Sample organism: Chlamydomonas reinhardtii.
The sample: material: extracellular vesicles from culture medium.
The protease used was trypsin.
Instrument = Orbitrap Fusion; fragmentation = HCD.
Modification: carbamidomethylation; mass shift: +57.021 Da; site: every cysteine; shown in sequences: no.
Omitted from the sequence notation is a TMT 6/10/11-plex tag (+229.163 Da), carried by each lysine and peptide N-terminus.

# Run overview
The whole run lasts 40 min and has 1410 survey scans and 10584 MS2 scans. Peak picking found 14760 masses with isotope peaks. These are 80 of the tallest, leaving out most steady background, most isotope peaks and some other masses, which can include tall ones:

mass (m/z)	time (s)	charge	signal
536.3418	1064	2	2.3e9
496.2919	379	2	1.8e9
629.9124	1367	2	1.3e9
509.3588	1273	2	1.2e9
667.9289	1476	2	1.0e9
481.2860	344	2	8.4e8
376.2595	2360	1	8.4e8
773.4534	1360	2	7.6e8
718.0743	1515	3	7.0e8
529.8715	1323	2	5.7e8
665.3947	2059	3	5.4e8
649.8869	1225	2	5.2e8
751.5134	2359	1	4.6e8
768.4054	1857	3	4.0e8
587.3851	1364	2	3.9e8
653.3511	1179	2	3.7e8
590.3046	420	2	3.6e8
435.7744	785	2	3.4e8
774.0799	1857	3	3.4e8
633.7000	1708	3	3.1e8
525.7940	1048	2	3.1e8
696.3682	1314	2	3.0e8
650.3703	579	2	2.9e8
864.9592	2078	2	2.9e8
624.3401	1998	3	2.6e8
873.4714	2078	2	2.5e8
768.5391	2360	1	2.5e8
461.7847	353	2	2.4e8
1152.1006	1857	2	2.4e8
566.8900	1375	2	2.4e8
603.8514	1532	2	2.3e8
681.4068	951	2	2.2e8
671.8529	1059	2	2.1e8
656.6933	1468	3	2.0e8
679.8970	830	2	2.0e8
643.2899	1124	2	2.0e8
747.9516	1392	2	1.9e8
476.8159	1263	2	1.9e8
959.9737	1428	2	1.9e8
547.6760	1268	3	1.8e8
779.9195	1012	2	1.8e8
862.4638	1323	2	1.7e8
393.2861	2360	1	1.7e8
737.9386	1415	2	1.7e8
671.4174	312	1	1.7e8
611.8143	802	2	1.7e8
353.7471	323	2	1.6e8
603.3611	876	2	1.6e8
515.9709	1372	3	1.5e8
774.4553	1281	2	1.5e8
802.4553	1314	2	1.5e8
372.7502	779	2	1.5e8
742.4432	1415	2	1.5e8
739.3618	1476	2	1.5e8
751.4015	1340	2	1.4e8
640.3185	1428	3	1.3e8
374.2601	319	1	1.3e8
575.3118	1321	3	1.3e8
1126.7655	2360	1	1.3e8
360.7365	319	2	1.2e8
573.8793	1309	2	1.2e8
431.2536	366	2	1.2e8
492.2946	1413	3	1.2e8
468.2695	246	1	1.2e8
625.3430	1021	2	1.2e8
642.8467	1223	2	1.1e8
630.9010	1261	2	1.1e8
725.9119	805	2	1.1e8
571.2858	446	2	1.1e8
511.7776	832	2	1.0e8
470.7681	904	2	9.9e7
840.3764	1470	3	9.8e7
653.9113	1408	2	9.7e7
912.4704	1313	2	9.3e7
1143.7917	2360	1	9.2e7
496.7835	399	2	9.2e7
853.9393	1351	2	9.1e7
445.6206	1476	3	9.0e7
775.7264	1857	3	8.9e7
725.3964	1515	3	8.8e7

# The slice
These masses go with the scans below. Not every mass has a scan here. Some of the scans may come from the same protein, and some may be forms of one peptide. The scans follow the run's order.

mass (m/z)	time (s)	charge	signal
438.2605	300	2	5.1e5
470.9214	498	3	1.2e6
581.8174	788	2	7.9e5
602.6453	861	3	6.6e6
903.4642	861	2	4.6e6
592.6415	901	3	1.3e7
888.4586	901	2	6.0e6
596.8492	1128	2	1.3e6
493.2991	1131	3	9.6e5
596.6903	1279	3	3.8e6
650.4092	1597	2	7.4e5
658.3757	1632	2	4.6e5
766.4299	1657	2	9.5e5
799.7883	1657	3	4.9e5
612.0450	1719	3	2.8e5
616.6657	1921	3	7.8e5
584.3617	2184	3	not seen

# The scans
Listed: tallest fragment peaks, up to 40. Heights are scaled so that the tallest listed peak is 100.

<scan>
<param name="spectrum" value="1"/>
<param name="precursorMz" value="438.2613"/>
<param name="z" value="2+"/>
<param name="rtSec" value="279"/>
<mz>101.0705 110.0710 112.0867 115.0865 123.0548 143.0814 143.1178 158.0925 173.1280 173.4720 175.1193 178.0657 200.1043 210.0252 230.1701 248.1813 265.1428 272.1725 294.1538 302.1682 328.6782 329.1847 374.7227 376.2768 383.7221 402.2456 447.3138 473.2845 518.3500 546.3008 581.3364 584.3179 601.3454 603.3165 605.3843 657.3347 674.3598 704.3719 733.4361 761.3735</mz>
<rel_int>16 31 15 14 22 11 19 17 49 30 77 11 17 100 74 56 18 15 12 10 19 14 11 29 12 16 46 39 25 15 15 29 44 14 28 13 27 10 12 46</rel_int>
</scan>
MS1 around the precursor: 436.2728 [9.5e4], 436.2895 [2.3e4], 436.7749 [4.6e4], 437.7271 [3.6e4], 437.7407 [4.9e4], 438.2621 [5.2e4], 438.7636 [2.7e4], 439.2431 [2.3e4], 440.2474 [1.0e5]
Annotation: none
Peptide matches: unassigned

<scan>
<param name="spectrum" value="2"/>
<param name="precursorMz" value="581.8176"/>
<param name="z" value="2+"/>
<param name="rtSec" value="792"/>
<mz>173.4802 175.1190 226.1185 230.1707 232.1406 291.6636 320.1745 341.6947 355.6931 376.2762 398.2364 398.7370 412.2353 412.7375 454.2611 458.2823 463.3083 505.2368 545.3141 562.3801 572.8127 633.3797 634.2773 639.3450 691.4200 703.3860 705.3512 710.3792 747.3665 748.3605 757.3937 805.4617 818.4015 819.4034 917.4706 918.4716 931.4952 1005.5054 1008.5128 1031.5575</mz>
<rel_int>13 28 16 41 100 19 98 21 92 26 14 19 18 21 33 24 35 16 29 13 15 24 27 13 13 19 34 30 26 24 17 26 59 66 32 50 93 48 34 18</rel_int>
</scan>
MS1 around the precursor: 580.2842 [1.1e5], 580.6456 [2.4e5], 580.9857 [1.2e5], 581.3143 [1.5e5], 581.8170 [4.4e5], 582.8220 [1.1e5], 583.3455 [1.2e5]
Annotation: 175.1190 is y1 +R | 232.1406 is y2 +G | 705.3512 is y7 | 458.2823 is b2 +LD | 703.3860 is b5 +GST | 931.4952 is b7 +LD | 572.8127 is p-H2O++ | 230.1707 is cleaved tag
Peptide matches:
1. LDGSTLDGR | very likely
Likely interfering peptide: SHQGAIVAIENSER [z=3] - 454.2611 is b2 | 505.2368 is y4 | 634.2773 is y5 | 639.3450 is b4 | 710.3792 is b5 | 747.3665 is y6 | 818.4015 is y7 | 917.4706 is y8

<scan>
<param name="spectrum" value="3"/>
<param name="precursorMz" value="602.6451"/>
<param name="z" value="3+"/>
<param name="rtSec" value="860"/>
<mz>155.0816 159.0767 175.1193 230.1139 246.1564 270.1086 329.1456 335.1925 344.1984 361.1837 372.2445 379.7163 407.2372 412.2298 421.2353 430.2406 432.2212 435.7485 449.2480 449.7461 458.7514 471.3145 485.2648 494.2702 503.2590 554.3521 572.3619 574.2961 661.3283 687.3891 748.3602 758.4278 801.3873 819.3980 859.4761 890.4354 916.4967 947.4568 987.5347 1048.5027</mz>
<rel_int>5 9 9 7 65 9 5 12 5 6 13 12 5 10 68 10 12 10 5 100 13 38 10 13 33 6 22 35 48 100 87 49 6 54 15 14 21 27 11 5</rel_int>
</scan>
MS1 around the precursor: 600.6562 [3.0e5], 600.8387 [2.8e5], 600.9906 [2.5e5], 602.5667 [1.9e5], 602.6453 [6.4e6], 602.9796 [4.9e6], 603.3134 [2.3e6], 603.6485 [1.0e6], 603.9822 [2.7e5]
Annotation: 175.1193 is y1 +R | 246.1564 is y2 +A | 361.1837 is y3 +D | 432.2212 is y4 +A | 503.2590 is y5 +A | 574.2961 is y6 +A | 661.3283 is y7 +S | 748.3602 is y8 +S | 819.3980 is y9 +A | 890.4354 is y10 +A | 947.4568 is y11 +G | 1048.5027 is y12 +T | 372.2445 is b2 +AA | 471.3145 is b3 +V | 572.3619 is b4 +T | 687.3891 is b5 +D | 758.4278 is b6 +A | 859.4761 is b7 +T | 916.4967 is b8 +G | 987.5347 is b9 +A | 801.3873 is y9-H2O | 554.3521 is b4-H2O | 159.0767 is internal TG | 230.1139 is internal ATG | 329.1456 is internal AAAD
Peptide matches:
1. AAVTDATGAASSAAADAR | near certain

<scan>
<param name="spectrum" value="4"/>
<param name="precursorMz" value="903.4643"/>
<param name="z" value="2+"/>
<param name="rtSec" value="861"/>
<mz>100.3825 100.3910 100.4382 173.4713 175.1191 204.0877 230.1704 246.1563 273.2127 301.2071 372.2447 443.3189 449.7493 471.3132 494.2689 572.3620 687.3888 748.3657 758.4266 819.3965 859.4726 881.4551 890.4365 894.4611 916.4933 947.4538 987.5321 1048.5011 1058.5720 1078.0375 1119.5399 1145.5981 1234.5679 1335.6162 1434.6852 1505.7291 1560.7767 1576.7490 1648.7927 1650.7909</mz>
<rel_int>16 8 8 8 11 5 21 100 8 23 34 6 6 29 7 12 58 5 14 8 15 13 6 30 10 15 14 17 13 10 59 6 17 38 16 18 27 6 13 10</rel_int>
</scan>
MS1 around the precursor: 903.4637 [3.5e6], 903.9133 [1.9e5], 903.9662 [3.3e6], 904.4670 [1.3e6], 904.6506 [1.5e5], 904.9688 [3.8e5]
Same neutral mass as scan 3, at another charge and at about the same time. The peaks in common include scan 3's b9, y1, y2, y8, y9, y10, y11 and y12.
Annotation: 175.1191 is y1 +R | 246.1563 is y2 +A | 748.3657 is y8 | 819.3965 is y9 +A | 890.4365 is y10 +A | 947.4538 is y11 +G | 1048.5011 is y12 +T | 1119.5399 is y13 +A | 1234.5679 is y14 +D | 1335.6162 is y15 +T | 1434.6852 is y16 +V | 1505.7291 is y17 +A | 301.2071 is b1 +A | 372.2447 is b2 +A | 471.3132 is b3 +V | 572.3620 is b4 +T | 687.3888 is b5 +D | 758.4266 is b6 +A | 859.4726 is b7 +T | 916.4933 is b8 +G | 987.5321 is b9 +A | 1058.5720 is b10 +A | 1145.5981 is b11 +S | 1560.7767 is b16 | 273.2127 is a1 | 443.3189 is a3 | 894.4611 is p-H2O++ | 230.1704 is cleaved tag
Peptide matches:
1. AAVTDATGAASSAAADAR | near certain

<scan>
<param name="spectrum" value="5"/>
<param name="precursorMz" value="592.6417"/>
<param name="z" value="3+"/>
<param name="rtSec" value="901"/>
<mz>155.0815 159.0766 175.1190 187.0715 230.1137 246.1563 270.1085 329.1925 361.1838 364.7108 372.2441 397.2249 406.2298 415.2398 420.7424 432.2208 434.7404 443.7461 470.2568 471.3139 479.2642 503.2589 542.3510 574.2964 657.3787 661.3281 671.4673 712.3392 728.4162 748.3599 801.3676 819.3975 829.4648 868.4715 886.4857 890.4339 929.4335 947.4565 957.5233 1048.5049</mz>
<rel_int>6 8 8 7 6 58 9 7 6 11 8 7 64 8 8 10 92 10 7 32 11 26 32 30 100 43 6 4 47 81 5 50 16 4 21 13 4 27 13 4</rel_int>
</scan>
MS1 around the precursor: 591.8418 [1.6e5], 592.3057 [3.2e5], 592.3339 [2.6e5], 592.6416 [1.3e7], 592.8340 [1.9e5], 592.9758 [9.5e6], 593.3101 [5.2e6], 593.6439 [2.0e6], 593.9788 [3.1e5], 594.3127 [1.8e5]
Annotation: 175.1190 is y1 +R | 246.1563 is y2 +A | 361.1838 is y3 +D | 432.2208 is y4 +A | 503.2589 is y5 +A | 574.2964 is y6 +A | 661.3281 is y7 +S | 748.3599 is y8 +S | 819.3975 is y9 +A | 890.4339 is y10 +A | 947.4565 is y11 +G | 1048.5049 is y12 +T | 372.2441 is b2 +AA | 471.3139 is b3 +V | 542.3510 is b4 +A | 657.3787 is b5 +D | 728.4162 is b6 +A | 829.4648 is b7 +T | 886.4857 is b8 +G | 957.5233 is b9 +A | 868.4715 is b8-H2O | 159.0766 is internal TG | 187.0715 is internal AD | 230.1137 is internal ATG
Peptide matches:
1. AAVADATGAASSAAADAR | near certain

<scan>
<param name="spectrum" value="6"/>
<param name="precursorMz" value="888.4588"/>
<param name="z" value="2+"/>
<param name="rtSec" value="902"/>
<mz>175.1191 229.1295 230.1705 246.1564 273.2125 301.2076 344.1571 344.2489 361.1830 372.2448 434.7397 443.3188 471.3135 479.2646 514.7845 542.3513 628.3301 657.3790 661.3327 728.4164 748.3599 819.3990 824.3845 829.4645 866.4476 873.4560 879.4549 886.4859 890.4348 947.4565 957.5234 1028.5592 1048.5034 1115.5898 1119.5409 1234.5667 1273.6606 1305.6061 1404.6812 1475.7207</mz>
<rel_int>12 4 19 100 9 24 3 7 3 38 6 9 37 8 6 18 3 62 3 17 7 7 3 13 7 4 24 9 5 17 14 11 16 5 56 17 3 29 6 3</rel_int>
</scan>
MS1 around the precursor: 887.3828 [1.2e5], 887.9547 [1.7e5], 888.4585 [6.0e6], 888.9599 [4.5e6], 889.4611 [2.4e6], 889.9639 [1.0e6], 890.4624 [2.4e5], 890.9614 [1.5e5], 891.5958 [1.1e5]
Same neutral mass as scan 5, at another charge and at about the same time. The peaks in common include scan 5's y2, y3, y7, y8, y9, y10, y11 and y12.
Annotation: 175.1191 is y1 +R | 246.1564 is y2 +A | 361.1830 is y3 +D | 661.3327 is y7 | 748.3599 is y8 +S | 819.3990 is y9 +A | 890.4348 is y10 +A | 947.4565 is y11 +G | 1048.5034 is y12 +T | 1119.5409 is y13 +A | 1234.5667 is y14 +D | 1305.6061 is y15 +A | 1404.6812 is y16 +V | 1475.7207 is y17 +A | 301.2076 is b1 +A | 372.2448 is b2 +A | 471.3135 is b3 +V | 542.3513 is b4 +A | 657.3790 is b5 +D | 728.4164 is b6 +A | 829.4645 is b7 +T | 886.4859 is b8 +G | 957.5234 is b9 +A | 1028.5592 is b10 +A | 1115.5898 is b11 +S | 1273.6606 is b13 +SA | 229.1295 is y2-NH3 | 344.1571 is y3-NH3 | 273.2125 is a1 | 344.2489 is a2 | 443.3188 is a3 | 879.4549 is p-H2O++ | 230.1705 is cleaved tag
Peptide matches:
1. AAVADATGAASSAAADAR | near certain

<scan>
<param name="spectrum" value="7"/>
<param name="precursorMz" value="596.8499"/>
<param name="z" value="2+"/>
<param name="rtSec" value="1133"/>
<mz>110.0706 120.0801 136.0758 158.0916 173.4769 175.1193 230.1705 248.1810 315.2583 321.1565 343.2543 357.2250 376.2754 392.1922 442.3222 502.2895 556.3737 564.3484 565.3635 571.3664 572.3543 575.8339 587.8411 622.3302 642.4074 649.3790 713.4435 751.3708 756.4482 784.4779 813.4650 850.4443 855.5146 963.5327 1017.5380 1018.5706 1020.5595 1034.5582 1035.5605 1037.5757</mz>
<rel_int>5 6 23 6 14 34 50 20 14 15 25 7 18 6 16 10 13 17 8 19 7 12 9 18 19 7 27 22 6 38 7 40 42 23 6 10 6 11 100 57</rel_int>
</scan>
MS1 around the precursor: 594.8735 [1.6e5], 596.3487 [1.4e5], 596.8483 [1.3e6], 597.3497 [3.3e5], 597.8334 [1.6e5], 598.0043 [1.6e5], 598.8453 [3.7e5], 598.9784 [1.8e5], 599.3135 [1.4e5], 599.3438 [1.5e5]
Annotation: 175.1193 is y1 +R | 622.3302 is y6 | 751.3708 is y7 +E | 850.4443 is y8 +V | 343.2543 is b1 +L | 442.3222 is b2 +V | 571.3664 is b3 +E | 642.4074 is b4 +A | 713.4435 is b5 +A | 784.4779 is b6 +A | 855.5146 is b7 +A | 1018.5706 is b8 +Y | 158.0916 is y1-NH3 | 321.1565 is y2-NH3 | 392.1922 is y3-NH3 | 315.2583 is a1 | 587.8411 is p-H2O++ | 136.0758 is imm. Y | 230.1705 is cleaved tag
Peptide matches:
1. LVEAAAAYR | near certain

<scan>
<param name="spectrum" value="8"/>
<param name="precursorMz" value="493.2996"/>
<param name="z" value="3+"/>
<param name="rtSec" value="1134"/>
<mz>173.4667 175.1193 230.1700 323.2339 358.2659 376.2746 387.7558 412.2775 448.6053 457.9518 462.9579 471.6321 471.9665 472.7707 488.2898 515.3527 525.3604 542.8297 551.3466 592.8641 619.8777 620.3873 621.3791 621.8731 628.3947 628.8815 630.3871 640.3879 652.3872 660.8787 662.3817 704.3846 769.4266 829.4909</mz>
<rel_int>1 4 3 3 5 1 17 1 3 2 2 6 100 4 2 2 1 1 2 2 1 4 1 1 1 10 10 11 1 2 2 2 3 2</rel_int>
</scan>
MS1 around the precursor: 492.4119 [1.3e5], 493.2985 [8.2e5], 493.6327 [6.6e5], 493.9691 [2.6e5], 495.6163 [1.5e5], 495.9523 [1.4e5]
Annotation: 175.1193 is y1 +R | 323.2339 is y3++ +IK | 387.7558 is y4++ +E | 551.3466 is y7++ +VLD | 704.3846 is b4 | 652.3872 is b7++ +EIK | 515.3527 is y2-NH3 | 542.8297 is y7-NH3++ | 412.2775 is b2-CH4SO | 525.3604 is b3-CH4SO | 640.3879 is b4-CH4SO | 769.4266 is b5-CH4SO | 471.9665 is p-CH4SO+++ | 230.1700 is cleaved tag
Peptide matches:
1. M[Oxidation]VLDEIKR | near certain

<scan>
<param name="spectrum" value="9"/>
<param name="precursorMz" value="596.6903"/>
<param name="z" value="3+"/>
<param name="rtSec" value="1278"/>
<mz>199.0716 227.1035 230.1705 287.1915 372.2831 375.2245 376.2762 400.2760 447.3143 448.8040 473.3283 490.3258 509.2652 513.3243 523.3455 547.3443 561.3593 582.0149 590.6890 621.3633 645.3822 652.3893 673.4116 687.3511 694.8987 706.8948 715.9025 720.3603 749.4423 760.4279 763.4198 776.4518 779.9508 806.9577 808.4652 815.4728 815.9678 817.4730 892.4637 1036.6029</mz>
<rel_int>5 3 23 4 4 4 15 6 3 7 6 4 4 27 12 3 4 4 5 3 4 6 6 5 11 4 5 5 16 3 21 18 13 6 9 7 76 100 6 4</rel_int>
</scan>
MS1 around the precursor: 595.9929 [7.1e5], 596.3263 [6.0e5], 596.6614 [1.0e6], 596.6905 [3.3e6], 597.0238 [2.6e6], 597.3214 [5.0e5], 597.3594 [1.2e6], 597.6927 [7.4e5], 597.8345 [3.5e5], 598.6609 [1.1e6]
Annotation: 376.2762 is y1 +K | 448.8040 is y3++ +YK | 513.3243 is y4++ +E | 621.3633 is y6++ +TD | 694.8987 is y7++ +F | 287.1915 is b1 +G | 400.2760 is b2 +I | 547.3443 is b3 +F | 763.4198 is b5 +TD | 892.4637 is b6 +E | 706.8948 is b8++ +YK | 372.2831 is a2 | 590.6890 is p-H2O+++ | 230.1705 is cleaved tag
Peptide matches:
1. GIFTDEYKK | near certain

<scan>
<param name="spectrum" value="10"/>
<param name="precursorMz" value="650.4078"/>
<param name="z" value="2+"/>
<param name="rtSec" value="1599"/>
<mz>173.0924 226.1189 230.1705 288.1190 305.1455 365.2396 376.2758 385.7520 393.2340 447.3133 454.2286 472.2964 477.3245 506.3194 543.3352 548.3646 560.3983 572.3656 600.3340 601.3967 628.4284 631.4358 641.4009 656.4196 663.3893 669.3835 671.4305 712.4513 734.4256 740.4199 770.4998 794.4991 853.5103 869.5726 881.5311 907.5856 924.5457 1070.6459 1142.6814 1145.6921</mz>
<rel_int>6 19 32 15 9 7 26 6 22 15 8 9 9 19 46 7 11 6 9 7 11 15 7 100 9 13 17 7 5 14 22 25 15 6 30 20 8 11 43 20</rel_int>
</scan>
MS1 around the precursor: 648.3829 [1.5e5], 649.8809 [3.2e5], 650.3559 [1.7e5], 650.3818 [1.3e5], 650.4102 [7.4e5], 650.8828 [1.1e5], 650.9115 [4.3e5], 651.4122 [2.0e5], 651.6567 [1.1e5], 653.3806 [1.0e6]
Annotation: 376.2758 is y1 +K | 447.3133 is y2 +A | 560.3983 is y3 +L | 631.4358 is y4 +A | 794.4991 is y5 +Y | 907.5856 is y6 +I | 393.2340 is b1 +Y | 506.3194 is b2 +I | 669.3835 is b3 +Y | 740.4199 is b4 +A | 853.5103 is b5 +L | 924.5457 is b6 +A | 365.2396 is a1 | 641.4009 is p-H2O++ | 230.1705 is cleaved tag
Peptide matches:
1. YIYALAK | near certain

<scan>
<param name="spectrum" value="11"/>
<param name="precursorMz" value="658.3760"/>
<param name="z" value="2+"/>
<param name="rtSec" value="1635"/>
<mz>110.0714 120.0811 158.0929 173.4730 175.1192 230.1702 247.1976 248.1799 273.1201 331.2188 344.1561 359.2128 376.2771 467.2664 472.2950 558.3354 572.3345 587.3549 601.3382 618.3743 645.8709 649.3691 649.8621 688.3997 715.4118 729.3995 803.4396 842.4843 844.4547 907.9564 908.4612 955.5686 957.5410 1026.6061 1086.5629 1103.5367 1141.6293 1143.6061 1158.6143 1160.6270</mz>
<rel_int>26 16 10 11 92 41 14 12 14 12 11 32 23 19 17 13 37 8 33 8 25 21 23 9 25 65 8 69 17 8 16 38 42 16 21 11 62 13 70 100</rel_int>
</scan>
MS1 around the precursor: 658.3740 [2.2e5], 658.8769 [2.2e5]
Annotation: 175.1192 is y1 +R | 587.3549 is y5 | 715.4118 is y6 +Q | 844.4547 is y7 +E | 957.5410 is y8 +L | 359.2128 is b1 +E | 472.2950 is b2 +L | 601.3382 is b3 +E | 729.3995 is b4 +Q | 842.4843 is b5 +L | 955.5686 is b6 +L | 1026.6061 is b7 +A | 1141.6293 is b8 +D | 158.0929 is y1-NH3 | 273.1201 is y2-NH3 | 344.1561 is y3-NH3 | 331.2188 is a1 | 649.3691 is p-H2O++ | 649.8621 is p-NH3++ | 230.1702 is cleaved tag
Peptide matches:
1. ELEQLLADR | near certain

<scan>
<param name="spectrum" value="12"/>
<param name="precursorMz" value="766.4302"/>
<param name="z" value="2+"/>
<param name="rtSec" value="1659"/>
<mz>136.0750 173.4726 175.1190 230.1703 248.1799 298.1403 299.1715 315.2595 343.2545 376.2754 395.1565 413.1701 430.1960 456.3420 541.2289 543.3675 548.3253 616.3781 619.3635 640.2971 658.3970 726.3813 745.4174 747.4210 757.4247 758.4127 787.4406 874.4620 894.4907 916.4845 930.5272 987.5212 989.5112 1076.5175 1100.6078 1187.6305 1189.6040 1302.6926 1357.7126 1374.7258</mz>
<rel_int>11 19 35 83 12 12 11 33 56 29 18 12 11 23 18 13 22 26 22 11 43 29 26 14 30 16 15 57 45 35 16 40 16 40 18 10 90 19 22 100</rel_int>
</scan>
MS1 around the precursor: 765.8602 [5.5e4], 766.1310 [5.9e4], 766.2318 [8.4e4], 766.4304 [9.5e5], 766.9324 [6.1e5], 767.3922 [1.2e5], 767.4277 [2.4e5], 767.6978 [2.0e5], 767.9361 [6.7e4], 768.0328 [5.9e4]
Annotation: 175.1190 is y1 +R | 616.3781 is y6 | 745.4174 is y7 +E | 874.4620 is y8 +E | 1076.5175 is y10 +SD | 1189.6040 is y11 +L | 343.2545 is b1 +I | 456.3420 is b2 +L | 543.3675 is b3 +S | 658.3970 is b4 +D | 787.4406 is b5 +E | 916.4845 is b6 +E | 987.5212 is b7 +A | 1100.6078 is b8 +L | 1187.6305 is b9 +S | 315.2595 is a1 | 757.4247 is p-H2O++ | 230.1703 is cleaved tag
Peptide matches:
1. ILSDEEALSGLR | near certain

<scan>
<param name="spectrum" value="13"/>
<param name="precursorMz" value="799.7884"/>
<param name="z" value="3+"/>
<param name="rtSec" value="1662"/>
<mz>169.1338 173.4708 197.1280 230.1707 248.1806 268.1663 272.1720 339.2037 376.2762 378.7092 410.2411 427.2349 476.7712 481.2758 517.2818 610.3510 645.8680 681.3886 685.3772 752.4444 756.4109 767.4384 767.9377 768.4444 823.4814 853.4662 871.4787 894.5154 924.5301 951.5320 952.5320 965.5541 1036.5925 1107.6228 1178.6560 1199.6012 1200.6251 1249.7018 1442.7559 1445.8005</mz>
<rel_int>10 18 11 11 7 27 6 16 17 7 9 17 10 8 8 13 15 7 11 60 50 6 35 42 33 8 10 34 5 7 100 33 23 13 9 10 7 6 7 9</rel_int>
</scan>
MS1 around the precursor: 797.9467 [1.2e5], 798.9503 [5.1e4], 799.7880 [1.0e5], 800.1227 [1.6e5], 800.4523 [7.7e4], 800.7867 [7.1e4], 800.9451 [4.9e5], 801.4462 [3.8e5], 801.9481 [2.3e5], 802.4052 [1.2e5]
Annotation: 272.1720 is y2 +PR | 752.4444 is y8 | 823.4814 is y9 +A | 894.5154 is y10 +A | 965.5541 is y11 +A | 1036.5925 is y12 +A | 1107.6228 is y13 +A | 1178.6560 is y14 +A | 1249.7018 is y15 +A | 517.2818 is b3 +DTA | 685.3772 is b5 +PA | 756.4109 is b6 +A | 853.4662 is b7 +P | 952.5320 is b8 +V | 924.5301 is a8 | 169.1338 is internal PV-CO | 197.1280 is internal PV | 268.1663 is internal APV | 339.2037 is internal AAPV | 410.2411 is internal PVAAA | 481.2758 is internal PVAAAA | 230.1707 is cleaved tag
Peptide matches:
1. DTAPAAPVPVAAAAAAAPAAAAVPR | near certain

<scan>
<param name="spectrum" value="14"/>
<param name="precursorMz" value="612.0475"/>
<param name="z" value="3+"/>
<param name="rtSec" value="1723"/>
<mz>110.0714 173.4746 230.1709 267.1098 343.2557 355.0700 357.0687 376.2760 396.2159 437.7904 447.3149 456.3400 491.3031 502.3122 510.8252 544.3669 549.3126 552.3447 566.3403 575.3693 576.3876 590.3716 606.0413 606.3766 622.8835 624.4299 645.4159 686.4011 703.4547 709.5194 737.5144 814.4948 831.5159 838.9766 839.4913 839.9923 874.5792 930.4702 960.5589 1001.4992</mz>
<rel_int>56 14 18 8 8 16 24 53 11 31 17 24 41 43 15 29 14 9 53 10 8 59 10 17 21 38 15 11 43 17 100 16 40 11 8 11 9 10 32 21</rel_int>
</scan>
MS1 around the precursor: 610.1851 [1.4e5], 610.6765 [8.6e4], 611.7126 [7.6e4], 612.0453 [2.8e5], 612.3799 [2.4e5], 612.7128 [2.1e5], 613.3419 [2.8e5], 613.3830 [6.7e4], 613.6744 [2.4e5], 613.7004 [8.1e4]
Annotation: 376.2760 is y1 +K | 491.3031 is y2 +D | 590.3716 is y3 +V | 703.4547 is y4 +L | 831.5159 is y5 +Q | 960.5589 is y6 +E | 549.3126 is y7++ +H | 343.2557 is b1 +I | 456.3400 is b2 +L | 624.4299 is b4 +PA | 737.5144 is b5 +L | 874.5792 is b6 +H | 437.7904 is b6++ | 502.3122 is b7++ +E | 566.3403 is b8++ +Q | 622.8835 is b9++ +L | 814.4948 is y5-NH3 | 709.5194 is a5 | 606.0413 is p-H2O+++ | 606.3766 is p-NH3+++ | 267.1098 is internal HE | 110.0714 is imm. H | 230.1709 is cleaved tag
Peptide matches:
1. ILPALHEQLVDK | near certain

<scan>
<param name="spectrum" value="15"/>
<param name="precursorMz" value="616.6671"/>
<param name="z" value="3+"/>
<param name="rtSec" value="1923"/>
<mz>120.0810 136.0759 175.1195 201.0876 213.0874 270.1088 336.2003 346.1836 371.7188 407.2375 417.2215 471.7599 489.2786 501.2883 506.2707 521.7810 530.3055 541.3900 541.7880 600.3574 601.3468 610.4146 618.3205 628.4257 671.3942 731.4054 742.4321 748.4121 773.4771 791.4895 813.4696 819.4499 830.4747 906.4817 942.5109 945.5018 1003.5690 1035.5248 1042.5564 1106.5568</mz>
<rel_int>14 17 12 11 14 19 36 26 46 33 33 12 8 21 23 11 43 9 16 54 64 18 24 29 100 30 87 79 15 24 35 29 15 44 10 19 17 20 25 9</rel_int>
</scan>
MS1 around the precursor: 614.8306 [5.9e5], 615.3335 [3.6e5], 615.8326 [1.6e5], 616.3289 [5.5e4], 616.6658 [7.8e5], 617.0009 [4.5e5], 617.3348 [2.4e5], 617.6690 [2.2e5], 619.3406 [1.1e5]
Annotation: 175.1195 is y1 +R | 346.1836 is y3 +GN | 417.2215 is y4 +A | 530.3055 is y5 +L | 601.3468 is y6 +A | 748.4121 is y7 +F | 819.4499 is y8 +A | 906.4817 is y9 +S | 1035.5248 is y10 +E | 1106.5568 is y11 +A | 501.2883 is b3 +EAA | 600.3574 is b4 +V | 671.3942 is b5 +A | 742.4321 is b6 +A | 813.4696 is b7 +A | 942.5109 is b8 +E | 201.0876 is internal AE | 120.0810 is imm. F
Peptide matches:
1. EAAVAAAESAFALAGNR | near certain

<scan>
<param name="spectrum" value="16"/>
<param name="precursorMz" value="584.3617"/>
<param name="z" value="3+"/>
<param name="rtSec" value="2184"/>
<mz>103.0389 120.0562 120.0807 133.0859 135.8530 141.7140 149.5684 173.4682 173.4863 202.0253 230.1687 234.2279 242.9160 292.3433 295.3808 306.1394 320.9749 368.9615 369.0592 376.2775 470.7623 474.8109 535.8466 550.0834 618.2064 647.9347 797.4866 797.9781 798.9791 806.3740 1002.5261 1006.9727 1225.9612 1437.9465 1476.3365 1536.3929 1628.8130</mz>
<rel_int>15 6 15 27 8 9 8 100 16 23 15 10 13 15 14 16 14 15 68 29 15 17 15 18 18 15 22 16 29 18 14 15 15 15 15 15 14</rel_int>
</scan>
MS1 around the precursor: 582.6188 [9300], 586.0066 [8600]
Annotation: none
Peptide matches: not identified

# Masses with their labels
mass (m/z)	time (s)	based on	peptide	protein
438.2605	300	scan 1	unknown	-
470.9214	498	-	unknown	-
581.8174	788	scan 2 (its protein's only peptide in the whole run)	LDGSTLDGR	RRM domain-containing protein (A0A2K3CQK5) (rests on one peptide)
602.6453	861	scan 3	AAVTDATGAASSAAADAR	Uncharacterized protein (A0A2K3DMT2)
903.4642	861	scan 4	AAVTDATGAASSAAADAR	Uncharacterized protein (A0A2K3DMT2)
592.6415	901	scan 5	AAVADATGAASSAAADAR	Uncharacterized protein (A0A2K3DMT2)
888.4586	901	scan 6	AAVADATGAASSAAADAR	Uncharacterized protein (A0A2K3DMT2)
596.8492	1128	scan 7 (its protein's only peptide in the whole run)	LVEAAAAYR	Uncharacterized protein (A0A2K3DP68) (rests on one peptide)
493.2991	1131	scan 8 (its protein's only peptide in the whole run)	M[Oxidation]VLDEIKR	T-complex protein 1 subunit epsilon (A8J7J2) (rests on one peptide)
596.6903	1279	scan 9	GIFTDEYKK	Uncharacterized protein (A8HX77)
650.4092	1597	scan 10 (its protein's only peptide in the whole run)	YIYALAK	PTC1p (rests on one peptide)
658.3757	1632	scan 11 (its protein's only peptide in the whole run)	ELEQLLADR	Kinesin motor domain-containing protein (A0A2K3CTI1) (rests on one peptide)
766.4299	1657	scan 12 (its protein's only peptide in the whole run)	ILSDEEALSGLR	Uncharacterized protein (A0A2K3DMM6) (rests on one peptide)
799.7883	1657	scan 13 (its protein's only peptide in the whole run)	DTAPAAPVPVAAAAAAAPAAAAVPR	Uncharacterized protein (A8ITH3) (rests on one peptide)
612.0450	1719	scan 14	ILPALHEQLVDK	Uncharacterized protein (A0A2K3DBV4)
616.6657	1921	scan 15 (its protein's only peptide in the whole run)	EAAVAAAESAFALAGNR	Elongation factor EF-3 (A0A2K3CXL2) (rests on one peptide)
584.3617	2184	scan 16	unknown	-

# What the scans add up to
- Scans 3, 4, 5 and 6: 2 peptides of Uncharacterized protein (CHLRE_06g263250v5, A0A2K3DMT2). These scans cover residues 178-195 and 258-275 of its 3721 residues.